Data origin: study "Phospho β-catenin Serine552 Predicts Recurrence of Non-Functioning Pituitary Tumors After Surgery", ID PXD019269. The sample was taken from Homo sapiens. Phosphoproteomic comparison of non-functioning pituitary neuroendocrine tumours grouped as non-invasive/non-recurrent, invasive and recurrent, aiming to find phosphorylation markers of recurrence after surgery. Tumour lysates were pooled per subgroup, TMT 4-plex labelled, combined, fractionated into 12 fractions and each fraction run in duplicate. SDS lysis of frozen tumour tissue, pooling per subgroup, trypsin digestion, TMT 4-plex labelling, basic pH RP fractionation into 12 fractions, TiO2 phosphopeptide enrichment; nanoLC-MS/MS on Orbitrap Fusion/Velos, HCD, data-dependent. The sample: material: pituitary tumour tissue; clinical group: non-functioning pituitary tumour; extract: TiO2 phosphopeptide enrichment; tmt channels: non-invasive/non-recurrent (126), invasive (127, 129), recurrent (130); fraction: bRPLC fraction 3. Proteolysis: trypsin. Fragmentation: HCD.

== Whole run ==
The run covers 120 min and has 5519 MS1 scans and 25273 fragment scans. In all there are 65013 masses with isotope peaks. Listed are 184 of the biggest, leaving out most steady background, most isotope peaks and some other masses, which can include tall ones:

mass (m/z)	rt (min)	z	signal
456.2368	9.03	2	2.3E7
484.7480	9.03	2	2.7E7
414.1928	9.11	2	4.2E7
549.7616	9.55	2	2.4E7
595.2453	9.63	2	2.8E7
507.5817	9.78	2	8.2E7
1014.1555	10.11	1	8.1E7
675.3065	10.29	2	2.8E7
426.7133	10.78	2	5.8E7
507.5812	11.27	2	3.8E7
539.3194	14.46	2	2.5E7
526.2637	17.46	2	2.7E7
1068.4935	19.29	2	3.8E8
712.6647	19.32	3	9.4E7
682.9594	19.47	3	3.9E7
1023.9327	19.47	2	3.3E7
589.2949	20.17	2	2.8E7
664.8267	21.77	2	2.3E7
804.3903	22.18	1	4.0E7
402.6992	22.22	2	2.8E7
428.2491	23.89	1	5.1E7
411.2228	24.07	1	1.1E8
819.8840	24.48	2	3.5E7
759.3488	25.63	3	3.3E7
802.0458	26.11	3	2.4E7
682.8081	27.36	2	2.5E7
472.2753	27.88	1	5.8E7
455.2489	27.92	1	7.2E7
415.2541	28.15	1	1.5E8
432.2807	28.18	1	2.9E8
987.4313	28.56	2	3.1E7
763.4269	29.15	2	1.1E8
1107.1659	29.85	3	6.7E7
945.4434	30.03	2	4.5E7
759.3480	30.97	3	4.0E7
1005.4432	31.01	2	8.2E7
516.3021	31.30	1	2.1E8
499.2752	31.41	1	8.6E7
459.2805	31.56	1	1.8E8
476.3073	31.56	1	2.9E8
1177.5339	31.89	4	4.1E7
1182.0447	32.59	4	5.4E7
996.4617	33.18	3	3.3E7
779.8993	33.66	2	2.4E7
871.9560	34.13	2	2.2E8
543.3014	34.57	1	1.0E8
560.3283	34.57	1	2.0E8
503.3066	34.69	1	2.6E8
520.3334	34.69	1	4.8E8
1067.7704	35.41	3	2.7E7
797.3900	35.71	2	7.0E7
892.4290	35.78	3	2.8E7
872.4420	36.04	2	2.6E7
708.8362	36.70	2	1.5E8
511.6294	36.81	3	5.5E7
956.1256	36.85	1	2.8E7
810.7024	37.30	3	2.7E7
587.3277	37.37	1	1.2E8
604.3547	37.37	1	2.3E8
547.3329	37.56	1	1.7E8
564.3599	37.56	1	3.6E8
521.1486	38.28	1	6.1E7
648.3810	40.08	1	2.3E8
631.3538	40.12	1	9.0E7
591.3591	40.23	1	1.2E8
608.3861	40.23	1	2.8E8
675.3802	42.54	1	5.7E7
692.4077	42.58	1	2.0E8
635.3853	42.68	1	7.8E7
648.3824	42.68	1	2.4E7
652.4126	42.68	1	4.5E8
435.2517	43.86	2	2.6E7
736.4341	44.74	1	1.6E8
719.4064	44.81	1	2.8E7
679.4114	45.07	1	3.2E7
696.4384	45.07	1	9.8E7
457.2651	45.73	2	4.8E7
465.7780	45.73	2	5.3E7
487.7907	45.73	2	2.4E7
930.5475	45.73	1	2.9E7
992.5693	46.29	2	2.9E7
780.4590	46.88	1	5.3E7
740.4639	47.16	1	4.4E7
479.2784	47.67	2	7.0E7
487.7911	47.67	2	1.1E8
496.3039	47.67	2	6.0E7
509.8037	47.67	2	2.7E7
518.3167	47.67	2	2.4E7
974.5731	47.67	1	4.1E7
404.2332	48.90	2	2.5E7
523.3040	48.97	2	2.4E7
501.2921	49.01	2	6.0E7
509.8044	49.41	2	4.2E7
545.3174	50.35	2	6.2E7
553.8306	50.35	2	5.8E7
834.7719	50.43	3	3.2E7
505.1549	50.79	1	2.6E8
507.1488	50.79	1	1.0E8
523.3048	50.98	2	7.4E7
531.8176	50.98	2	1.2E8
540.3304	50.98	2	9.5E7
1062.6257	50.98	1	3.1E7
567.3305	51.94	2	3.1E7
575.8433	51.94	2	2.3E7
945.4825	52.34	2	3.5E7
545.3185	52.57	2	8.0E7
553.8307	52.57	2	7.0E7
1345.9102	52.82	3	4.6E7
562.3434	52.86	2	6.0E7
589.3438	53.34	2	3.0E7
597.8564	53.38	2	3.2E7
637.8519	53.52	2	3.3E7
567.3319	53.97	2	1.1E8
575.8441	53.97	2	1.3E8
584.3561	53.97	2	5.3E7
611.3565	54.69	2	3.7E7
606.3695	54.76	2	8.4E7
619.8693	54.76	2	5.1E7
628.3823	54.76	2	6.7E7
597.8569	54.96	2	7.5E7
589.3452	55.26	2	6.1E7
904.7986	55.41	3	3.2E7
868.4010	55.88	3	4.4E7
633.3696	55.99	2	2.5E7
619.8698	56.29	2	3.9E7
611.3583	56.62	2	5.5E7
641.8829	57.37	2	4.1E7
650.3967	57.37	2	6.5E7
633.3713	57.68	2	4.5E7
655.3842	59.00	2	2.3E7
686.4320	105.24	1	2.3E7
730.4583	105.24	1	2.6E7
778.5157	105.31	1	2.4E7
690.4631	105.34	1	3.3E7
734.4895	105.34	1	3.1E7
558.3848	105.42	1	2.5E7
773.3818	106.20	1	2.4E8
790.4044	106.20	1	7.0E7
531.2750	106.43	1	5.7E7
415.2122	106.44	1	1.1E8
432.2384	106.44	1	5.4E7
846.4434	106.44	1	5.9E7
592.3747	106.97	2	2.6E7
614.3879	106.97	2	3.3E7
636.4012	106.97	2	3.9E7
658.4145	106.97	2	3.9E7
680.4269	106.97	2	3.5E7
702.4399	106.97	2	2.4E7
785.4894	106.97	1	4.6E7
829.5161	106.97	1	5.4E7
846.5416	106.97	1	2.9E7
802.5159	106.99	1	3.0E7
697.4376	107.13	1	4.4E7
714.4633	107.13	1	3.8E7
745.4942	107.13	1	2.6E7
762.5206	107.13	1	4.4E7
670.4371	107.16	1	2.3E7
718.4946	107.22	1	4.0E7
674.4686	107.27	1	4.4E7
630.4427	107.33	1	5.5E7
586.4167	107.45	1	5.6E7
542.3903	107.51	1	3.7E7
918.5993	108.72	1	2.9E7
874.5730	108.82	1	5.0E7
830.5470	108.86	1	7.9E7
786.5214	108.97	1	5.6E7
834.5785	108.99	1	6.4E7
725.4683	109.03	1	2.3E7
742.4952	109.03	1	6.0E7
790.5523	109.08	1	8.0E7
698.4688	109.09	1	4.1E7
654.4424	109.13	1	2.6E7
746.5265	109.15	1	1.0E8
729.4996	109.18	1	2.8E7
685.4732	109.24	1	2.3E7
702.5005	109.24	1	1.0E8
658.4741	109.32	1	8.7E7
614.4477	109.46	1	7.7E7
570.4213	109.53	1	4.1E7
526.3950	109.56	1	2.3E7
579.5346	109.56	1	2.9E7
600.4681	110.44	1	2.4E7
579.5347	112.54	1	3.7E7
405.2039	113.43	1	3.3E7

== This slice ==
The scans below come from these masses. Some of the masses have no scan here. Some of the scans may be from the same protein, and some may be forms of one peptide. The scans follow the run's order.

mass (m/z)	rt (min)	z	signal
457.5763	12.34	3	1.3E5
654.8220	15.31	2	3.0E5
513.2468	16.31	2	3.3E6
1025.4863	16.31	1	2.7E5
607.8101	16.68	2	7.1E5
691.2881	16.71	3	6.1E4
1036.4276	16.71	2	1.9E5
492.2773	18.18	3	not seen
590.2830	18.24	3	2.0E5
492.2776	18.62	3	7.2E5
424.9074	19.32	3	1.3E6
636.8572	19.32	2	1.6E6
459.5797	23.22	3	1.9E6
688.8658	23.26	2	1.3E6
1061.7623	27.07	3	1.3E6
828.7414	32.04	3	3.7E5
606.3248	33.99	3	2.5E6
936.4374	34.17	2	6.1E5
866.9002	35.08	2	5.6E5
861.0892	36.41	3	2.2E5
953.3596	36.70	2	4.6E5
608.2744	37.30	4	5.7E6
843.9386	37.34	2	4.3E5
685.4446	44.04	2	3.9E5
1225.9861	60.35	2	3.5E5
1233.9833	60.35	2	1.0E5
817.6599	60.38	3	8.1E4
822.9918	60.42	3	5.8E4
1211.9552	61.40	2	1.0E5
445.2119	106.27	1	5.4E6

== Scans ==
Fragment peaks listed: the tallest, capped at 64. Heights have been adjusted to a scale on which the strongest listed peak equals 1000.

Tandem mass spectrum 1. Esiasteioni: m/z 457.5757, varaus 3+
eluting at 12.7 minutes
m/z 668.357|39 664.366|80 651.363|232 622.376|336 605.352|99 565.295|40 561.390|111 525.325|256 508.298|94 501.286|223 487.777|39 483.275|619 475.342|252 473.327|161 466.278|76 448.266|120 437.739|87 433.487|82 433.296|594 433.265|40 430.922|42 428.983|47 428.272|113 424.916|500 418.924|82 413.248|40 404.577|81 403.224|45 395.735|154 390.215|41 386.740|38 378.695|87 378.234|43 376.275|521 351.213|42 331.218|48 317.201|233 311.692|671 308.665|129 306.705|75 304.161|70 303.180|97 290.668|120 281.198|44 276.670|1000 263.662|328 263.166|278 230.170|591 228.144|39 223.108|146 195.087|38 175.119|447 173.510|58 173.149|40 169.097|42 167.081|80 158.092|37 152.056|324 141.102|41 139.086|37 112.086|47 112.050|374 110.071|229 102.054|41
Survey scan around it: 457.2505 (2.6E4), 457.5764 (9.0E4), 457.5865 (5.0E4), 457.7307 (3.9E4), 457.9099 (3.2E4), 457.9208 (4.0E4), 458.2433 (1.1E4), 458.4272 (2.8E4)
Assigned peaks: 311.69 (y5++); 483.28 (b3-H3PO4+); 230.17 (whole tag); 424.92 (p-H3PO4+++); 175.12 (y1+); 622.38 (y5+); 263.17 (y4++); 525.33 (y4+); 317.20 (b1+); 651.36 (b5-H3PO4+); 395.74 (y7++); 448.27 (internal PPPR); 428.27 (y3+); 605.35 (y5-NH3+); 303.18 (y5-NH3++); 508.30 (y4-NH3+); 331.22 (y2+); 112.09 (imm R-NH3); 351.21 (internal PPR); 158.09 (y1-NH3+)
Rank 1: (tmt)-SPS(ph)PAPPPRR - high / (tmt)-S(ph)PSPAPPPRR - very low

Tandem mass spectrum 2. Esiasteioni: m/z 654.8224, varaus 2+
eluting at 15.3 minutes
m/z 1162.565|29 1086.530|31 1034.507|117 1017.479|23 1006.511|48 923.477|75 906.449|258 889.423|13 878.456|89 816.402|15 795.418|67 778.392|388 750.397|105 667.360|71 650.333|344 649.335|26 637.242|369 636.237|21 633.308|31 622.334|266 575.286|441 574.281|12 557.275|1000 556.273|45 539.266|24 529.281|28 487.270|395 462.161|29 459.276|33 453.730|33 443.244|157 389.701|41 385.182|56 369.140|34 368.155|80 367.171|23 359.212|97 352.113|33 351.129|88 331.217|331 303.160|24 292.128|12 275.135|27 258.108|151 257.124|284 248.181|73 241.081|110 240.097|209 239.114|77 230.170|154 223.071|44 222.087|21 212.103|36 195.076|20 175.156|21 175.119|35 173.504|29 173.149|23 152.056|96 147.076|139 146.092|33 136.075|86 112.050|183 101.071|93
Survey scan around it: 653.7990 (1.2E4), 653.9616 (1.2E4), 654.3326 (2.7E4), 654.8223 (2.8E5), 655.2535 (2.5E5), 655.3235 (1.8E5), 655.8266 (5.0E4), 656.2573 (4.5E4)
Assigned peaks: 487.27 (b2+); 778.39 (b4+); 650.33 (b3+); 331.22 (a1+); 257.12 (y2-H2O+); 622.33 (a3+); 906.45 (b5+); 230.17 (whole tag); 258.11 (y2-NH3+); 147.08 (y1+); 1034.51 (b6+); 750.40 (a4+); 359.21 (b1+); 101.07 (imm Q); 878.46 (a5+); 136.08 (imm Y); 385.18 (y3-H2O+); 1006.51 (a6+); 459.28 (a2+); 633.31 (b3-NH3+); 1162.57 (b7+); 275.14 (y2+); 1017.48 (b6-NH3+); 889.42 (b5-NH3+)
Rank 1: (tmt)-EQYQQQQQ - very high

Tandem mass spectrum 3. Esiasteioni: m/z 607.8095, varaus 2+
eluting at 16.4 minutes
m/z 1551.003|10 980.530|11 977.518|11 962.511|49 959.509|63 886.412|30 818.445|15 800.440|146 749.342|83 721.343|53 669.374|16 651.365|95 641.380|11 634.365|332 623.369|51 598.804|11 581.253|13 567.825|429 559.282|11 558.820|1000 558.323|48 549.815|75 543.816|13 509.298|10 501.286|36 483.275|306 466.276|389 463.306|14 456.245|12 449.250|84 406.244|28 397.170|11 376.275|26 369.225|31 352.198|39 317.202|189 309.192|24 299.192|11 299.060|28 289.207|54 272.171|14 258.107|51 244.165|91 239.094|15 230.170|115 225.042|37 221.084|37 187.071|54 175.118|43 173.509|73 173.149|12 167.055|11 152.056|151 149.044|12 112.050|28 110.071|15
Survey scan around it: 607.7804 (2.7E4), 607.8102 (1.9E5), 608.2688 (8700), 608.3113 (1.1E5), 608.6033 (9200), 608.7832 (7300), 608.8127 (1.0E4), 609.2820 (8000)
Against scan 1, this peptide measures about 156.10 Da lighter. The peaks in common include that scan's b1+ and y1+. Shifted by that mass: scan 1's y3+ to 272.17 (y2+ here), y4+ to 369.23 (y3+ here), y5+ to 466.28 (y4+ here).
Assigned peaks: 558.82 (p-H3PO4++); 466.28 (y4+); 634.37 (y6+); 483.28 (b3-H3PO4+); 317.20 (b1+); 800.44 (y8-H3PO4+); 230.17 (whole tag); 651.37 (b5-H3PO4+); 449.25 (y4-NH3+); 749.34 (b5+); 289.21 (a1+); 721.34 (a5+); 175.12 (y1+); 352.20 (y3-NH3+); 369.23 (y3+); 272.17 (y2+); 581.25 (b3+); 598.80 (p-H2O++)
Rank 1: (tmt)-SPS(ph)PAPPPR - moderate / (tmt)-S(ph)PSPAPPPR - very low

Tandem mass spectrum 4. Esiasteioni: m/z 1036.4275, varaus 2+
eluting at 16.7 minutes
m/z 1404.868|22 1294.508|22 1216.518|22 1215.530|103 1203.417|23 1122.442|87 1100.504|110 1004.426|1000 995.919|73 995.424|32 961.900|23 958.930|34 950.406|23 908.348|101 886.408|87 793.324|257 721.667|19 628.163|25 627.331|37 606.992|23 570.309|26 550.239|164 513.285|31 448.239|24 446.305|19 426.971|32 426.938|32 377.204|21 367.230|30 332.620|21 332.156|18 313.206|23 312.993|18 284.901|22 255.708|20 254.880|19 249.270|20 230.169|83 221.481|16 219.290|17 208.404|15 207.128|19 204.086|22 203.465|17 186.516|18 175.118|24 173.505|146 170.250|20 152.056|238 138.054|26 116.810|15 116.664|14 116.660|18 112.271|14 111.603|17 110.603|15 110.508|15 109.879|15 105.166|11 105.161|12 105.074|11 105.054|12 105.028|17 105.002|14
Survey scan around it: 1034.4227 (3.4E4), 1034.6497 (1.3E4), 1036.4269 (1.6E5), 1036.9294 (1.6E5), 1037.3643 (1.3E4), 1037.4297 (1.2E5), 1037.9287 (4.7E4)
Assigned peaks: 1004.43 (p-CH4SO++); 793.32 (y8+); 550.24 (y5+); 1100.50 (b10-CH4SO+); 1215.53 (b11-CH4SO+); 908.35 (y9+); 1122.44 (y11+); 886.41 (b8-CH4SO+); 230.17 (whole tag); 627.33 (b5-CH4SO+); 513.29 (b3-CH4SO+); 570.31 (b4-CH4SO+); 175.12 (y1+); 448.24 (b2+); 950.41 (b8+); 377.20 (b1+)
Rank 1: (tmt)-M(ox)AEGGSGDVDDAGDC(cam)SGAR - high

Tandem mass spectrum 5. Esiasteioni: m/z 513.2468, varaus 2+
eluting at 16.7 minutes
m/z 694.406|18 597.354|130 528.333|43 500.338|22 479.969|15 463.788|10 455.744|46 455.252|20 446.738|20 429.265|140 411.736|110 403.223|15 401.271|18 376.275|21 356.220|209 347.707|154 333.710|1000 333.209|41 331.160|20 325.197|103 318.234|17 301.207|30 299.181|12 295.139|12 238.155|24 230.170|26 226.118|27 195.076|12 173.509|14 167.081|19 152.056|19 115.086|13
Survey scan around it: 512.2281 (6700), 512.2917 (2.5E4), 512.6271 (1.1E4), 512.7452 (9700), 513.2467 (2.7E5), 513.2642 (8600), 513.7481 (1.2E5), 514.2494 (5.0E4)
Assigned peaks: 429.27 (b2+); 597.35 (b4-H3PO4+); 528.33 (b3+); 301.21 (b1+); 230.17 (whole tag); 500.34 (a3+); 331.16 (y3+); 401.27 (a2+); 694.41 (b5-H3PO4+)
Rank 1: (tmt)-AQVS(ph)PQS - very high

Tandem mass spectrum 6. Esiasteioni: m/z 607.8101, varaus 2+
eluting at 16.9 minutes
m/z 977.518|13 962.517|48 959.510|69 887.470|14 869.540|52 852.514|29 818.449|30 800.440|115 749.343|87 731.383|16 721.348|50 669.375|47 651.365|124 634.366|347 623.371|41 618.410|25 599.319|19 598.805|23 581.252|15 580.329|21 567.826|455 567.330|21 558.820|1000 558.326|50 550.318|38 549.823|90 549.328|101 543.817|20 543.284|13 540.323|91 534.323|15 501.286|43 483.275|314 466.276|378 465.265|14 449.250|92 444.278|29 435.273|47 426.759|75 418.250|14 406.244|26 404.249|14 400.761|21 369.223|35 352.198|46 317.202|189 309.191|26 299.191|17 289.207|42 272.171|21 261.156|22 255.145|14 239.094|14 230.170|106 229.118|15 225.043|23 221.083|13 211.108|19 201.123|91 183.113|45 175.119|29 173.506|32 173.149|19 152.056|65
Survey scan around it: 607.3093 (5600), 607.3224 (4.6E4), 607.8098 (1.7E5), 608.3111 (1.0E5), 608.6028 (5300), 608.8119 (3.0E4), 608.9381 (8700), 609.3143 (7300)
Against scan 1, this peptide measures about 156.10 Da lighter. Recurring here: that scan's b1+ and y1+. Shifted by that mass: that scan's y3+ to 272.17 (y2+ here), y4+ to 369.22 (y3+ here), y5+ to 466.28 (y4+ here).
Assigned peaks: 558.82 (p-H3PO4++); 466.28 (y4+); 634.37 (y6+); 483.28 (b3-H3PO4+); 317.20 (b1+); 651.37 (b5-H3PO4+); 800.44 (y8-H3PO4+); 230.17 (whole tag); 449.25 (y4-NH3+); 749.34 (b5+); 721.35 (a5+); 352.20 (y3-NH3+); 289.21 (a1+); 369.22 (y3+); 175.12 (y1+); 598.81 (p-H2O++); 580.33 (b4-H3PO4+); 272.17 (y2+); 581.25 (b3+); 255.15 (y2-NH3+)
Rank 1: (tmt)-SPS(ph)PAPPPR - moderate / (tmt)-S(ph)PSPAPPPR - very low

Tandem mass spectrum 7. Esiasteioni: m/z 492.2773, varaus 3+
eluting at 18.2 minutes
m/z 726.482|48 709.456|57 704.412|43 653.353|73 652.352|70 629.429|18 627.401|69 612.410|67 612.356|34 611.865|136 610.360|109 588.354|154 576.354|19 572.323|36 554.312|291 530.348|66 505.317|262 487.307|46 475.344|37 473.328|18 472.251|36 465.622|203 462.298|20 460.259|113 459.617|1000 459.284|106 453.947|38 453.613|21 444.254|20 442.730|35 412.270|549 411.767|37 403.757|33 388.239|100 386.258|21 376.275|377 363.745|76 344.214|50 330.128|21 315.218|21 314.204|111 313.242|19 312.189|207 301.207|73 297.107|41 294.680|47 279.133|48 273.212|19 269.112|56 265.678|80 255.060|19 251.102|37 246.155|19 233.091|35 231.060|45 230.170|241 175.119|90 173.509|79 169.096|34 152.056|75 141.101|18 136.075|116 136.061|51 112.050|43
Assigned peaks: 459.62 (p-H3PO4+++); 412.27 (y5++); 554.31 (b4-H3PO4+); 230.17 (whole tag); 388.24 (b2+); 175.12 (y1+); 363.75 (y4++); 301.21 (b1+); 709.46 (y4-NH3+); 726.48 (y4+); 403.76 (y5-NH3++); 315.22 (y3++); 273.21 (a1+); 629.43 (y3+)
Rank 1: (tmt)-ASPS(ph)PPPK(tmt)R - very high

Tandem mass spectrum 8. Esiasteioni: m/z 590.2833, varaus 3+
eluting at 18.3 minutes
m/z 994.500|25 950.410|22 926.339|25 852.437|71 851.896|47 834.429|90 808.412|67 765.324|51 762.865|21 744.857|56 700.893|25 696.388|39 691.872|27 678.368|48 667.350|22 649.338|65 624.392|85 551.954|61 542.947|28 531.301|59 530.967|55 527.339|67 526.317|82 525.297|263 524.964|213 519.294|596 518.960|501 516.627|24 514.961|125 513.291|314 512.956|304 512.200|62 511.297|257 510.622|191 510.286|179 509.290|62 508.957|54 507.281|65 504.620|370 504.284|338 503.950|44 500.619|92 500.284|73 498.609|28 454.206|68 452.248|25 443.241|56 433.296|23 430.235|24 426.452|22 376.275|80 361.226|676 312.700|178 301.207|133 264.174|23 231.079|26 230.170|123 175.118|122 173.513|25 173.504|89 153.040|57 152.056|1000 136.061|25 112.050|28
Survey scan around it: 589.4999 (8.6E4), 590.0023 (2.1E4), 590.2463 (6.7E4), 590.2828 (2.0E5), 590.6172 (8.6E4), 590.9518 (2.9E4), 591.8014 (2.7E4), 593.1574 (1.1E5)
Assigned peaks: 361.23 (y6++); 312.70 (y5++); 301.21 (b1+); 230.17 (whole tag); 175.12 (y1+); 624.39 (y5+); 526.32 (b3+); 527.34 (y4+); 509.29 (b3-NH3+); 696.39 (b5-H3PO4+); 264.17 (y4++); 950.41 (b7-H3PO4+)
Rank 1: (tmt)-APQTS(ph)SS(ph)PPPVRR - low / (tmt)-APQT(ph)SSS(ph)PPPVRR - very low / (tmt)-APQTSS(ph)S(ph)PPPVRR - very low / (tmt)-APQTS(ph)S(ph)SPPPVRR - very low

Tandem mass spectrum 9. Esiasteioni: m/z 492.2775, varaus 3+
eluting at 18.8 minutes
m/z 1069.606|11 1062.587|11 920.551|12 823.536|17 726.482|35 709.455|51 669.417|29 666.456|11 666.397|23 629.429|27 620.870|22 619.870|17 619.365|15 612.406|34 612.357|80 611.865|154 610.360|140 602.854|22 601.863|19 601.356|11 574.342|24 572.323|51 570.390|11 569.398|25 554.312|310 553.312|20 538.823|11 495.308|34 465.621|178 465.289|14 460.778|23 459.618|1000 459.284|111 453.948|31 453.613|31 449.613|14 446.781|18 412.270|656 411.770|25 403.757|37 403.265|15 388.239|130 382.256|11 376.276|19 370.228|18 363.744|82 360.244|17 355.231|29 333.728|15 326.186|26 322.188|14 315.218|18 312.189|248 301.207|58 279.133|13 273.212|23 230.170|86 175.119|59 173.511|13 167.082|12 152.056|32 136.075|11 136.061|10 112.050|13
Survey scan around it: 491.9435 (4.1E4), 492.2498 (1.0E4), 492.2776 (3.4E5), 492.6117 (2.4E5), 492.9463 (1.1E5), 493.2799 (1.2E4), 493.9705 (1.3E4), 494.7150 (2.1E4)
The same precursor as scan 7. Recurring here: scan 7's b1+, b2+, y1+, y3+, y3++, y4+, y4++ and y5++.
Assigned peaks: 459.62 (p-H3PO4+++); 412.27 (y5++); 554.31 (b4-H3PO4+); 388.24 (b2+); 230.17 (whole tag); 363.74 (y4++); 175.12 (y1+); 301.21 (b1+); 709.46 (y4-NH3+); 403.76 (y5-NH3++); 726.48 (y4+); 612.41 (y3-NH3+); 495.31 (y7-H3PO4++); 355.23 (y4-NH3++); 629.43 (y3+); 273.21 (a1+); 601.86 (b8-H3PO4++); 315.22 (y3++); 370.23 (b2-H2O+); 446.78 (y6-H3PO4++); 823.54 (y5+); 360.24 (a2+); 538.82 (y8-H3PO4++)
Rank 1: (tmt)-ASPS(ph)PPPK(tmt)R - very high

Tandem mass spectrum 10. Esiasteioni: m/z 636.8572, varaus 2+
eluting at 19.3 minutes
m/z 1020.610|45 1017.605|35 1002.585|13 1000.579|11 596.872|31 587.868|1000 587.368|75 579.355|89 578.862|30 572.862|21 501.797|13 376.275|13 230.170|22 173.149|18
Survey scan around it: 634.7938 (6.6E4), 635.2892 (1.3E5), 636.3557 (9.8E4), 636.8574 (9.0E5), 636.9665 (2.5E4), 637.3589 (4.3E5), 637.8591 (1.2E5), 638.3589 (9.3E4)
Assigned peaks: 587.87 (p-H3PO4++); 230.17 (whole tag); 376.28 (y1+)
Rank 1: (tmt)-S(ph)RSGSIK(tmt) - very low / (tmt)-SRS(ph)GSIK(tmt) - very low / (tmt)-SRSGS(ph)IK(tmt) - very low

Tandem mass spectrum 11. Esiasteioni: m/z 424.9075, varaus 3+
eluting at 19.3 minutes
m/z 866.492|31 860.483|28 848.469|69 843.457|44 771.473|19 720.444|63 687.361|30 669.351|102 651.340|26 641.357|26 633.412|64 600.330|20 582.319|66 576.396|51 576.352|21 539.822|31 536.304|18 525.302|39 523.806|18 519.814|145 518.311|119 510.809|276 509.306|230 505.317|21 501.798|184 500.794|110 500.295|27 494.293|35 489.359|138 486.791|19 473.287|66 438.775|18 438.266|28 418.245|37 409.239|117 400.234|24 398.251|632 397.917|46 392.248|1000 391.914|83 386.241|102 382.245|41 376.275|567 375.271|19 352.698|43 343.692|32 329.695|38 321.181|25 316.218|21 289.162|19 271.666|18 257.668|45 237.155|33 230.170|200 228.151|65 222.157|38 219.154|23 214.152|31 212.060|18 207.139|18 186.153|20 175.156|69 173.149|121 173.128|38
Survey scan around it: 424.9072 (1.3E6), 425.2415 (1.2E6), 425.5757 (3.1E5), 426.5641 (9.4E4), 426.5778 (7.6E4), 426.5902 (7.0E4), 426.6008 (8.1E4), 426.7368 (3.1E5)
Assigned peaks: 392.25 (p-H3PO4+++); 376.28 (y1+); 230.17 (whole tag); 489.36 (y2+); 228.15 (b2-H3PO4++); 633.41 (y4+); 720.44 (y5+); 576.40 (y3+); 343.69 (b5-H3PO4++); 400.23 (b6-H3PO4++); 438.78 (y6++); 271.67 (b3-H3PO4++)
Rank 1: (tmt)-S(ph)RSGSIK(tmt) - very high

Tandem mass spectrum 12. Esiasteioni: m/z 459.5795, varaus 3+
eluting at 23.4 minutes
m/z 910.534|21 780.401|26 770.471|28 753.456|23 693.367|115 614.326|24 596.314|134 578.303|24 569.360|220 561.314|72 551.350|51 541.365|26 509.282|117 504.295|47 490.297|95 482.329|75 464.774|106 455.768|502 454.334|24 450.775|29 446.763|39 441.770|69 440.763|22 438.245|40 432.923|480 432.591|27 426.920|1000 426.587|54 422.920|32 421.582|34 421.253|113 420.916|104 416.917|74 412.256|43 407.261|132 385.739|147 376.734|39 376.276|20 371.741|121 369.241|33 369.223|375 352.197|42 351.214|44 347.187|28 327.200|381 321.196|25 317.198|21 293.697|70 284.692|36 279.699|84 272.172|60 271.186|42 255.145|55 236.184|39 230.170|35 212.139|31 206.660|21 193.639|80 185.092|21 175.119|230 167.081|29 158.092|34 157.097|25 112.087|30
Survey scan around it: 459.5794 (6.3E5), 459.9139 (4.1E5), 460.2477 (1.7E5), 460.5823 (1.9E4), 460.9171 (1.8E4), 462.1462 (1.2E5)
Assigned peaks: 426.92 (p-H3PO4+++); 455.77 (b7-H3PO4++); 369.22 (y3+); 175.12 (y1+); 569.36 (b3-NH3+); 385.74 (b5++); 596.31 (y6-H3PO4+); 509.28 (y5-H3PO4+); 693.37 (y7-H3PO4+); 421.25 (b6++); 193.64 (b1++); 482.33 (b2-NH3+); 293.70 (b3++); 272.17 (y2+); 255.15 (y2-NH3+); 504.30 (b8-H3PO4++); 351.21 (y3-H2O+); 412.26 (b6-H2O++); 352.20 (y3-NH3+); 438.25 (y4-H3PO4+); 376.73 (b5-H2O++); 284.69 (b3-H2O++); 230.17 (whole tag); 158.09 (y1-NH3+); 112.09 (imm R-NH3); 167.08 (internal SP-H2O); 770.47 (b5+); 347.19 (y7-H3PO4++); 780.40 (y8-H3PO4+); 157.10 (internal SP-CO); 910.53 (b7-H3PO4+); 185.09 (internal SP)
Rank 1: (tmt)-RLSPSAS(ph)PPR - very high

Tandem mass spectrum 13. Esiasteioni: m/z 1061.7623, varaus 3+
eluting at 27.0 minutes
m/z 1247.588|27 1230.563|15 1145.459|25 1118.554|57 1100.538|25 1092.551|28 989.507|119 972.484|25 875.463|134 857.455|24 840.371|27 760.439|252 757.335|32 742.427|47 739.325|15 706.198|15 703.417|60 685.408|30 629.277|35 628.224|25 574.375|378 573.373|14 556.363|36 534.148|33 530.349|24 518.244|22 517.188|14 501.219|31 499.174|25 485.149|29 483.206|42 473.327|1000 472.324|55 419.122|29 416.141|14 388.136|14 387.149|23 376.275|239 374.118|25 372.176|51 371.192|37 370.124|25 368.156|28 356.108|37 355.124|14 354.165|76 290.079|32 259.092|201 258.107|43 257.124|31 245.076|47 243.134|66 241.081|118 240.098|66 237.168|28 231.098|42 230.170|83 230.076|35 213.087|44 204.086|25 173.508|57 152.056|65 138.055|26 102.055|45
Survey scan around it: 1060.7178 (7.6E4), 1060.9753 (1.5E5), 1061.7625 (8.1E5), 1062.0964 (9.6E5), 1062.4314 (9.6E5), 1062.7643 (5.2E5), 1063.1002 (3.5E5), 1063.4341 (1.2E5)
Assigned peaks: 473.33 (y2+); 574.38 (y3+); 760.44 (y5+); 376.28 (y1+); 259.09 (b2+); 875.46 (y6+); 989.51 (y7+); 241.08 (b2-H2O+); 230.17 (whole tag); 354.17 (b3-H2O+); 240.10 (internal EQ-H2O); 243.13 (internal EL); 703.42 (y4+); 1118.55 (y8+); 372.18 (b3+); 245.08 (internal ED); 742.43 (y5-H2O+); 102.06 (a1+); 258.11 (internal EQ); 231.10 (a2+); 483.21 (b4-H2O+); 356.11 (internal EED-H2O); 371.19 (internal LEQ); 556.36 (y3-H2O+); 230.08 (internal ND); 629.28 (b5+); 534.15 (internal DC(cam)EE); 290.08 (internal C(cam)E); 757.34 (b6+); 257.12 (internal QQ); 501.22 (b4+); 685.41 (y4-H2O+); 419.12 (internal C(cam)EE); 237.17 (y2++); 1247.59 (y9+); 840.37 (b7-H2O+); 370.12 (internal EEE-H2O); 972.48 (y7-NH3+); 374.12 (internal EED); 1100.54 (y8-H2O+); 1145.46 (b10+); 857.46 (y6-H2O+); 739.33 (b6-H2O+); 1230.56 (y9-NH3+); 416.14 (internal ENDG); 388.14 (internal EEE)
Rank 1: EELEQQTDGDC(cam)EEDEEEENDGETPK(tmt) - very high

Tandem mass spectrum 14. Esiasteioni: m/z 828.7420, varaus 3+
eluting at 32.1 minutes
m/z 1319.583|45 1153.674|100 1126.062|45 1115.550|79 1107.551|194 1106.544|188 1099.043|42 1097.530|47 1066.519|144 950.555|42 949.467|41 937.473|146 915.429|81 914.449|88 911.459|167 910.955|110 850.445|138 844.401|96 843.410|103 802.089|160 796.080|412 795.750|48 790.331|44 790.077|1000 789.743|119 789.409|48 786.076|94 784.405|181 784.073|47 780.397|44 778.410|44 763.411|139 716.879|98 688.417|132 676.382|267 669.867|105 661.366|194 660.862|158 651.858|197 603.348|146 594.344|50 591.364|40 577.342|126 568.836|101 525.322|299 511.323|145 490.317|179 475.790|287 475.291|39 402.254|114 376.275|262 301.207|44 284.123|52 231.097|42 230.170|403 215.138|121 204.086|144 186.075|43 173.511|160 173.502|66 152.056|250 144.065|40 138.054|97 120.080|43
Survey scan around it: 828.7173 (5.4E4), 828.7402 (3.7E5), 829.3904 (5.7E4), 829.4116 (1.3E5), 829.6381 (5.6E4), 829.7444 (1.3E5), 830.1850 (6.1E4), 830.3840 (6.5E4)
Assigned peaks: 796.08 (p-H3PO4+++); 230.17 (whole tag); 525.32 (b5++); 475.79 (b4++); 676.38 (y4+); 376.28 (y1+); 661.37 (b8-H3PO4++ M+1); 490.32 (y2+); 660.86 (b8-H3PO4++); 603.35 (b7-H3PO4++); 937.47 (y7+); 1066.52 (y8+); 763.41 (y5+); 850.45 (y6+); 402.25 (b3++); 568.84 (b6++); 120.08 (imm F)
Rank 1: (tmt)-SK(tmt)EFVSS(ph)DESSSGENK(tmt) - high / (tmt)-SK(tmt)EFVS(ph)SDESSSGENK(tmt) - very low

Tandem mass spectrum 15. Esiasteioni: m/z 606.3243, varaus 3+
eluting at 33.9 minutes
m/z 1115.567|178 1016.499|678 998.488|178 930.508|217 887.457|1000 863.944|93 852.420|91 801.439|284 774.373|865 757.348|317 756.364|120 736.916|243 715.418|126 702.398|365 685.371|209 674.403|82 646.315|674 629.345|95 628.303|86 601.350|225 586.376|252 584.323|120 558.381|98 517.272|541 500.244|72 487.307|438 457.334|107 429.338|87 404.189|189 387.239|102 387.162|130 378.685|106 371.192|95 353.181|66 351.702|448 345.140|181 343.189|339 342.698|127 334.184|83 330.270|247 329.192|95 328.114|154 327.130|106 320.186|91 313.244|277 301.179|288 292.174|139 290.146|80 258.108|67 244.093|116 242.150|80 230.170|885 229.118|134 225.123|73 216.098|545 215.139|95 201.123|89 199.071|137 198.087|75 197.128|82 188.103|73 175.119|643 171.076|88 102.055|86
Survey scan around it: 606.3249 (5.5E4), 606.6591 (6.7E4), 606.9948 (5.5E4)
Assigned peaks: 887.46 (y7+); 230.17 (whole tag); 774.37 (y6+); 1016.50 (y8+); 646.32 (y5+); 175.12 (y1+); 216.10 (b2+); 517.27 (y4+); 351.70 (b4++); 487.31 (internal EK(tmt)); 702.40 (b4+); 343.19 (b4-NH3++); 757.35 (y6-NH3+); 801.44 (y11++); 586.38 (internal EK(tmt)V); 736.92 (y10++); 601.35 (internal NEK(tmt)); 930.51 (b6+); 685.37 (b4-NH3+); 404.19 (y3+); 345.14 (b3+); 998.49 (y8-H2O+); 1115.57 (y9+); 328.11 (b3-NH3+); 199.07 (b2-NH3+); 229.12 (internal VE); 387.16 (y3-NH3+); 342.70 (b4-H2O++); 715.42 (internal EK(tmt)VE); 756.36 (y6-H2O+); 244.09 (internal NE); 457.33 (internal K(tmt)V); 378.69 (y6-H2O++); 327.13 (b3-H2O+); 371.19 (internal ELQ); 201.12 (internal VE-CO); 429.34 (internal K(tmt)V-CO); 628.30 (y5-H2O+); 102.06 (imm E); 674.40 (a4+); 242.15 (internal LQ); 290.15 (y2+); 198.09 (b2-H2O+); 188.10 (a2+); 500.24 (y4-NH3+); 258.11 (internal QE); 353.18 (internal ELQ-H2O)
Rank 1: TNEK(tmt)VELQELNDR - very high

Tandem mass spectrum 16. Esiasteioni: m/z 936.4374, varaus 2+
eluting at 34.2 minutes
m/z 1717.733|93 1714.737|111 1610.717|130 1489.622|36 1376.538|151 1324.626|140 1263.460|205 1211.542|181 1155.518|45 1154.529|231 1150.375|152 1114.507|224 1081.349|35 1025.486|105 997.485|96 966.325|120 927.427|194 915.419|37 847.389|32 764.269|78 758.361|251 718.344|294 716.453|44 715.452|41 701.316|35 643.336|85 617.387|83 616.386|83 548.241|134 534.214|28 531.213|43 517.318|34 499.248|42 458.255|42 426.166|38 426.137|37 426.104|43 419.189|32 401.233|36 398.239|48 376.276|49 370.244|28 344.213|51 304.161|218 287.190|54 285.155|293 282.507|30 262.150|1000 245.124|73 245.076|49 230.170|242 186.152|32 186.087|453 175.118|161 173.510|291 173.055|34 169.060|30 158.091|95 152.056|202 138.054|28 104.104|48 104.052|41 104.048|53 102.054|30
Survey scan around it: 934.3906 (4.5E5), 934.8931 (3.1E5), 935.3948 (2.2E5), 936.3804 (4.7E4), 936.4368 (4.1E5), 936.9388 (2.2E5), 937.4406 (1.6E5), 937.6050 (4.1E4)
Assigned peaks: 262.15 (y2+); 186.09 (internal GQ); 718.34 (y7+); 285.16 (internal LGN); 758.36 (b7+); 230.17 (whole tag); 1154.53 (b11+); 1114.51 (y11+); 927.43 (p-H2O++); 1211.54 (b12+); 175.12 (y1+); 1324.63 (b13+); 548.24 (y5+); 1610.72 (b16+); 1025.49 (b10+); 997.49 (a10+); 158.09 (y1-NH3+); 643.34 (b6+); 245.12 (y2-NH3+); 287.19 (b1+); 344.21 (b2+); 531.21 (y5-NH3+); 458.26 (b4+); 401.23 (b3+); 701.32 (y7-NH3+); 847.39 (y8+); 102.05 (imm E)
Rank 1: (tmt)-GGGGGQDN(-nh3)GLEGLGNDSR - moderate

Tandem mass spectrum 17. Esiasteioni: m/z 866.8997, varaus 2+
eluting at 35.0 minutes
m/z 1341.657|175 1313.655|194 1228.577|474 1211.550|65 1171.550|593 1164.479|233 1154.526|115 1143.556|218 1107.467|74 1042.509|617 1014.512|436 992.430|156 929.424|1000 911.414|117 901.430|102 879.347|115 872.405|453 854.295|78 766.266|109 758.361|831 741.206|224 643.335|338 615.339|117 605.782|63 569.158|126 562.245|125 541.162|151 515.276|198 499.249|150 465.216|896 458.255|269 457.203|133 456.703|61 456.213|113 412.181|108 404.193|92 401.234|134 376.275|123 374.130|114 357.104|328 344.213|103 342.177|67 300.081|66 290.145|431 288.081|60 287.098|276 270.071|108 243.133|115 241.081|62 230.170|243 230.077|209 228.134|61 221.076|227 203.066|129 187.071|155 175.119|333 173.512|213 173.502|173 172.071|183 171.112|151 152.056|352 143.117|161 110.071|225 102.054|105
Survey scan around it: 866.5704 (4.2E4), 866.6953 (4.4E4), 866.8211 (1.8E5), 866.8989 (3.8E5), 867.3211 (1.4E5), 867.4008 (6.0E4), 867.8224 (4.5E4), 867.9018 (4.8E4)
Assigned peaks: 929.42 (b9+); 758.36 (b7+); 1042.51 (b10+); 1171.55 (b11+); 1228.58 (b12+); 872.41 (b8+); 1014.51 (a10+); 643.34 (b6+); 287.10 (internal DNG); 458.26 (b4+); 230.17 (whole tag); 221.08 (y2+); 1143.56 (a11+); 230.08 (internal DN); 515.28 (b5+); 1313.66 (a13+); 172.07 (internal NG); 1341.66 (b13+); 143.12 (internal GL-CO); 187.07 (internal EG); 171.11 (internal GL); 401.23 (b3+); 203.07 (y2-H2O+); 562.25 (y6+); 911.41 (b9-H2O+); 615.34 (a6+); 243.13 (internal LE); 1154.53 (b11-NH3+); 374.13 (y4-H2O+); 102.05 (imm E); 344.21 (b2+); 901.43 (a9+); 342.18 (internal GLGN); 1211.55 (b12-NH3+); 228.13 (internal GLG)
Rank 1: (tmt)-GGGGGQDNGLEGLGNDS - very high

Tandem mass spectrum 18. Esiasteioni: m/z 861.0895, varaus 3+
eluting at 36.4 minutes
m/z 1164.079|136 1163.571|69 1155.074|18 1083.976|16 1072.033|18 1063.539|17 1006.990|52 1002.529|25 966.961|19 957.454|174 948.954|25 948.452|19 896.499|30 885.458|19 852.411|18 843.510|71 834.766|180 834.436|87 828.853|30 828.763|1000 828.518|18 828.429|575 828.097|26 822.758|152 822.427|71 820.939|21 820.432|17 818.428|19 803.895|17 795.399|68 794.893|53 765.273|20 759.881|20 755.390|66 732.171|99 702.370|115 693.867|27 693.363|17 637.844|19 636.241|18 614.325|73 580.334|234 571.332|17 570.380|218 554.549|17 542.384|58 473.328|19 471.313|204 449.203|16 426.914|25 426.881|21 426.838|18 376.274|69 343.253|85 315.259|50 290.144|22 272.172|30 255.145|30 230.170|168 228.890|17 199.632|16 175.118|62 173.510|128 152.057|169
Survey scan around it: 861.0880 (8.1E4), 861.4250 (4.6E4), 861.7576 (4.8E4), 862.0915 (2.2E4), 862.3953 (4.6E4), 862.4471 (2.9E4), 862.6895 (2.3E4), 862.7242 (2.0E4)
Assigned peaks: 828.76 (p-H3PO4+++ M+1); 828.43 (p-H3PO4+++); 580.33 (y9++); 570.38 (b3+); 471.31 (b2+); 957.45 (y17-H3PO4++); 230.17 (whole tag); 702.37 (y11++); 343.25 (b1+); 614.33 (y6+); 175.12 (y1+); 542.38 (a3+); 1006.99 (y18-H3PO4++); 315.26 (a1+); 896.50 (b7+); 255.15 (y2-NH3+); 272.17 (y2+); 693.87 (y11-H2O++ M+1); 759.88 (y12++); 637.84 (y10++); 571.33 (y9-H2O++); 693.36 (y11-H2O++)
Rank 1: (tmt)-LQVPGGDS(ph)DEDSK(tmt)TPSASPR - high / (tmt)-LQVPGGDSDEDSK(tmt)T(ph)PSASPR - very low

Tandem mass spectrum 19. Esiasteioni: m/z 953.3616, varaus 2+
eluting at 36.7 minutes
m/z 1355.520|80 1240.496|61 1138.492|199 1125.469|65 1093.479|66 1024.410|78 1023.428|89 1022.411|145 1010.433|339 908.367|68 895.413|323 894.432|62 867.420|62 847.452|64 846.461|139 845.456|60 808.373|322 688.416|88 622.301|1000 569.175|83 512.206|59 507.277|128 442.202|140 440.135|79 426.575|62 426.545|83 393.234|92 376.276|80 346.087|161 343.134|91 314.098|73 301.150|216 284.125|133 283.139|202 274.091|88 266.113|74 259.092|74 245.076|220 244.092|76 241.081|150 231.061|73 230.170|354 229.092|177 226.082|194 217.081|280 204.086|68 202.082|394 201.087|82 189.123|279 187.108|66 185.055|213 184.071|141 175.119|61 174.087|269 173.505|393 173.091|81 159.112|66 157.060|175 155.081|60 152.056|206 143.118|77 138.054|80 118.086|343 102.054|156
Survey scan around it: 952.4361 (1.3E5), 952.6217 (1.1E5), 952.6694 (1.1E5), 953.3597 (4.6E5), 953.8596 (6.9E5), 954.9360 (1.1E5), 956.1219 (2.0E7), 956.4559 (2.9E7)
Assigned peaks: 622.30 (b3+); 230.17 (whole tag); 1010.43 (b6+); 895.41 (b5+); 808.37 (b4+); 217.08 (y2-H2O+); 346.09 (internal DDD); 102.05 (imm E); 507.28 (b2+); 393.23 (b1+); 1355.52 (b9+); 1125.47 (b7+); 867.42 (a5+); 1240.50 (b8+)
Rank 1: (tmt)-YNDWSDDDDDSNES - very high

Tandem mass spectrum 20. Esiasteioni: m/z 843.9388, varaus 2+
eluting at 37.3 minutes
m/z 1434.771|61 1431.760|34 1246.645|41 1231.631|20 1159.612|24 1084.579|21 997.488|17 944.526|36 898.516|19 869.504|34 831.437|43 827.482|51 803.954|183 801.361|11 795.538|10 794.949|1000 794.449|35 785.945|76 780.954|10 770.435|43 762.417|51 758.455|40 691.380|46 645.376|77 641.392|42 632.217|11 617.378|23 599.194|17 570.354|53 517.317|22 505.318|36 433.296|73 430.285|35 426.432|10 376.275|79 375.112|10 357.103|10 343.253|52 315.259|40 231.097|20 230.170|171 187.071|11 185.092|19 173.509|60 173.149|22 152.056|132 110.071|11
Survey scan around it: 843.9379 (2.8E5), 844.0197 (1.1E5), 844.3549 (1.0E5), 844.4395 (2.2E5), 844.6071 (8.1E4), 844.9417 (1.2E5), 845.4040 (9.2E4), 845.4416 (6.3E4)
Assigned peaks: 794.95 (p-H3PO4++); 230.17 (whole tag); 376.28 (y1+); 645.38 (b4+); 343.25 (b1+); 762.42 (y5+); 827.48 (b6-H3PO4+); 691.38 (y4+); 831.44 (y6-H3PO4+); 1246.65 (y10-H3PO4+); 315.26 (a1+); 758.46 (b5+); 944.53 (y7-H3PO4+); 505.32 (y2+); 430.29 (b2+); 1159.61 (y9-H3PO4+); 617.38 (a4+); 517.32 (b3+); 1084.58 (b9-H3PO4+); 898.52 (b7-H3PO4+); 187.07 (internal GE)
Rank 1: (tmt)-LSSQIS(ph)AGEEK(tmt) - very high

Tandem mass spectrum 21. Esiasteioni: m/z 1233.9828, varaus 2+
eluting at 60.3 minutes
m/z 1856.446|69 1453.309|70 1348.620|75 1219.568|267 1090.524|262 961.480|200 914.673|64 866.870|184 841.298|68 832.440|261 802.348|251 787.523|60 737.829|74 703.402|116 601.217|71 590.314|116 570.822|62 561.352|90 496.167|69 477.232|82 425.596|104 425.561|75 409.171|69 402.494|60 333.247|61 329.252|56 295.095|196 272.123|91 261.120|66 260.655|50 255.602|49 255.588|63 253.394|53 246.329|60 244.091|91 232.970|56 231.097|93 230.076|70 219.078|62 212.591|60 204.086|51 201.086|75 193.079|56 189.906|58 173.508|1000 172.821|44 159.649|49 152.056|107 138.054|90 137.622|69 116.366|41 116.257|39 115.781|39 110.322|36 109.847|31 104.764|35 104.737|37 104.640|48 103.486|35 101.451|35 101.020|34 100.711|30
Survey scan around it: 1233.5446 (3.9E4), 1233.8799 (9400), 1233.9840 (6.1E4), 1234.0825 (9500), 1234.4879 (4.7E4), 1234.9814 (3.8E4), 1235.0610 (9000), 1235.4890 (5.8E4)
Assigned peaks: 1219.57 (b8+); 1090.52 (b7+); 832.44 (b5+); 961.48 (b6+); 295.10 (y2+); 590.31 (b3+); 703.40 (b4+); 231.10 (y2-CH4SO+); 272.12 (internal EAA); 477.23 (b2+); 1348.62 (b9+)
Rank 1: (tmt)-SC(cam)LLEEEEES(ph)GEEAAEAM(ox)E - very high

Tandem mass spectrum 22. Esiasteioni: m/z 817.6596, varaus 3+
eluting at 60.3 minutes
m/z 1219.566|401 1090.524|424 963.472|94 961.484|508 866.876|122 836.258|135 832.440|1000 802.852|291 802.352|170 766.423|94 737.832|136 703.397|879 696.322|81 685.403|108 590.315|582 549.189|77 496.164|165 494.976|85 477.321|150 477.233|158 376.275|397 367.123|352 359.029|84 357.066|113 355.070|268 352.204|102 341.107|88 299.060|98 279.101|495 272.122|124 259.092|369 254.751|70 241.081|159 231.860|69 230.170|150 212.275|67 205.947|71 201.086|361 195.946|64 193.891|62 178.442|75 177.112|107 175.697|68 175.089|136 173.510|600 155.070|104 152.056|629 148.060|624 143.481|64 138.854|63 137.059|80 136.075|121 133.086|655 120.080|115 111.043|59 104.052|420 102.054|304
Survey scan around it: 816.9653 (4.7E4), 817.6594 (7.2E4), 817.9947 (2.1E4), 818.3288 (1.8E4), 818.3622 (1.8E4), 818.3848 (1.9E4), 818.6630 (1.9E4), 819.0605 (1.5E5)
Against scan 21, this peptide measures about 15.99 Da lighter. Shared peaks include scan 21's b2+, b3+, b4+, b5+, b6+, b7+ and b8+. Shifted by that mass: that scan's y2+ to 279.10.
Assigned peaks: 832.44 (b5+); 703.40 (b4+); 148.06 (y1+); 590.32 (b3+); 961.48 (b6+); 279.10 (y2+); 1090.52 (b7+); 104.05 (imm M); 1219.57 (b8+); 259.09 (internal EE); 201.09 (internal EA); 102.05 (imm E); 241.08 (internal EE-H2O); 477.23 (b2+); 230.17 (whole tag); 272.12 (internal EAA)
Rank 1: (tmt)-SC(cam)LLEEEEES(ph)GEEAAEAME - very high

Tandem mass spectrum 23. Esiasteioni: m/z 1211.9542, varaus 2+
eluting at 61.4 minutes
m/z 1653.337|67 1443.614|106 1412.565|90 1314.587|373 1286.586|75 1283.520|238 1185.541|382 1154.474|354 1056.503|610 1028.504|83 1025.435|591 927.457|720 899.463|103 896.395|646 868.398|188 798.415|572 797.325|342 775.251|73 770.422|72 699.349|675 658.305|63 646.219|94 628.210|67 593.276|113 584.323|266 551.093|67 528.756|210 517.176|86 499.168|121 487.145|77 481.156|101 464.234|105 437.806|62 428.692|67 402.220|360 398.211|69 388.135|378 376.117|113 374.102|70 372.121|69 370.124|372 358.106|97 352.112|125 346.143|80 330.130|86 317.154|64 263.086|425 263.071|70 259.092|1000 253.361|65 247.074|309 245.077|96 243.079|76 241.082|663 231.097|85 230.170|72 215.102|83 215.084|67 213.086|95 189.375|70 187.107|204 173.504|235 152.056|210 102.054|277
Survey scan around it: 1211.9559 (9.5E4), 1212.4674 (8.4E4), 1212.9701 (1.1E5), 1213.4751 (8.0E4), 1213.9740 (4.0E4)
Assigned peaks: 259.09 (internal EE); 927.46 (b7-H3PO4+); 699.35 (b5-H3PO4+); 241.08 (internal EE-H2O); 896.40 (b6+); 1056.50 (b8-H3PO4+); 1025.44 (b7+); 798.42 (b6-H3PO4+); 263.09 (y2+); 1185.54 (b9-H3PO4+); 388.14 (internal EEE); 1314.59 (b10-H3PO4+); 370.12 (internal EEE-H2O); 402.22 (b2+); 1154.47 (b8+); 797.33 (b5+); 102.05 (imm E); 584.32 (b4-H3PO4+); 1283.52 (b9+); 187.11 (internal DV-CO); 868.40 (a6+); 245.08 (y2-H2O+); 1412.57 (b10+); 330.13 (internal DVD); 517.18 (internal EEEE); 231.10 (internal EE-CO); 215.10 (internal DV); 230.17 (whole tag); 263.07 (internal M(ox)D)
Rank 1: (tmt)-GDLS(ph)DVEEEEEEEM(ox)DVDE - very high

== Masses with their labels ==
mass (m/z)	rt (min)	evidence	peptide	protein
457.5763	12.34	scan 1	(tmt)-SPS(ph)PAPPPRR (site uncertain)	SRRM1
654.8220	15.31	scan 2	(tmt)-EQYQQQQQ	HNRNPD
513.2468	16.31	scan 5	(tmt)-AQVS(ph)PQS	SRRM1
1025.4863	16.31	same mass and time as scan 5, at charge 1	(tmt)-AQVS(ph)PQS	SRRM1
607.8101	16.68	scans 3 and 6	(tmt)-SPS(ph)PAPPPR (site uncertain)	SRRM1
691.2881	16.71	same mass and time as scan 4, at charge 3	(tmt)-M(ox)AEGGSGDVDDAGDC(cam)SGAR	ARMCX3
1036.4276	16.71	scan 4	(tmt)-M(ox)AEGGSGDVDDAGDC(cam)SGAR	ARMCX3
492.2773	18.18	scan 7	(tmt)-ASPS(ph)PPPK(tmt)R	SRRM1
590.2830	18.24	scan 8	(tmt)-APQTS(ph)SS(ph)PPPVRR (site uncertain)	SRRM1
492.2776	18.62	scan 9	(tmt)-ASPS(ph)PPPK(tmt)R	SRRM1
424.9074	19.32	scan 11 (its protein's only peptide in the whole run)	(tmt)-S(ph)RSGSIK(tmt)	SRSF7 (rests on one peptide)
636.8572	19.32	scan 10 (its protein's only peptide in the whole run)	(tmt)-S(ph)RSGSIK(tmt) (only a guess)	SRSF7, if the peptide is right (rests on one peptide)
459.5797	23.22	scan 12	(tmt)-RLSPSAS(ph)PPR	SRRM1
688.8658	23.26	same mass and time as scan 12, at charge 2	(tmt)-RLSPSAS(ph)PPR	SRRM1
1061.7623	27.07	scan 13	EELEQQTDGDC(cam)EEDEEEENDGETPK(tmt)	SEC62
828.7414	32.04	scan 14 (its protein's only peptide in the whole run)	(tmt)-SK(tmt)EFVSS(ph)DESSSGENK(tmt) (site uncertain)	SSRP1 (rests on one peptide)
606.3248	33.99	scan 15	TNEK(tmt)VELQELNDR	VIM (or a close relative)
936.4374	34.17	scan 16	(tmt)-GGGGGQDN(-nh3)GLEGLGNDSR (uncertain)	SNRNP70, if the peptide is right
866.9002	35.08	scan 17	(tmt)-GGGGGQDNGLEGLGNDS	SNRNP70
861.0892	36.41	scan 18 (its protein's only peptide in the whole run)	(tmt)-LQVPGGDS(ph)DEDSK(tmt)TPSASPR (site uncertain)	OBSCN (rests on one peptide)
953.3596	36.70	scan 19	(tmt)-YNDWSDDDDDSNES	ARMCX3
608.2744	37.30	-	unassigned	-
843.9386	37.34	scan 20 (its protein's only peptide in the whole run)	(tmt)-LSSQIS(ph)AGEEK(tmt)	MTDH (rests on one peptide)
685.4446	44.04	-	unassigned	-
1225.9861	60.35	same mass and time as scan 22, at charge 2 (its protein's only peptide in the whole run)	(tmt)-SC(cam)LLEEEEES(ph)GEEAAEAME	POP5 (rests on one peptide)
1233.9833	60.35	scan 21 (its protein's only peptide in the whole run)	(tmt)-SC(cam)LLEEEEES(ph)GEEAAEAM(ox)E	POP5 (rests on one peptide)
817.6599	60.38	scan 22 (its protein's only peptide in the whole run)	(tmt)-SC(cam)LLEEEEES(ph)GEEAAEAME	POP5 (rests on one peptide)
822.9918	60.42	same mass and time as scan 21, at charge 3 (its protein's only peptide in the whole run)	(tmt)-SC(cam)LLEEEEES(ph)GEEAAEAM(ox)E	POP5 (rests on one peptide)
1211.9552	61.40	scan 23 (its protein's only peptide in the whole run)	(tmt)-GDLS(ph)DVEEEEEEEM(ox)DVDE	SIN3A (rests on one peptide)
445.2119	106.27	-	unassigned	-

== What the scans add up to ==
- Scans 1, 3, 5, 6, 7, 8, 9 and 12: 6 peptides of Serine/arginine repetitive matrix protein 1 (SRRM1, Q8IYB3). These scans cover residues 387-396, 560-569, 625-633, 690-702 and 898-904 of its 904 residues.
- Scans 4 and 19: 2 peptides of Armadillo repeat-containing X-linked protein 3 (ARMCX3, Q9UH62). These scans cover residues 38-70 of its 379 residues.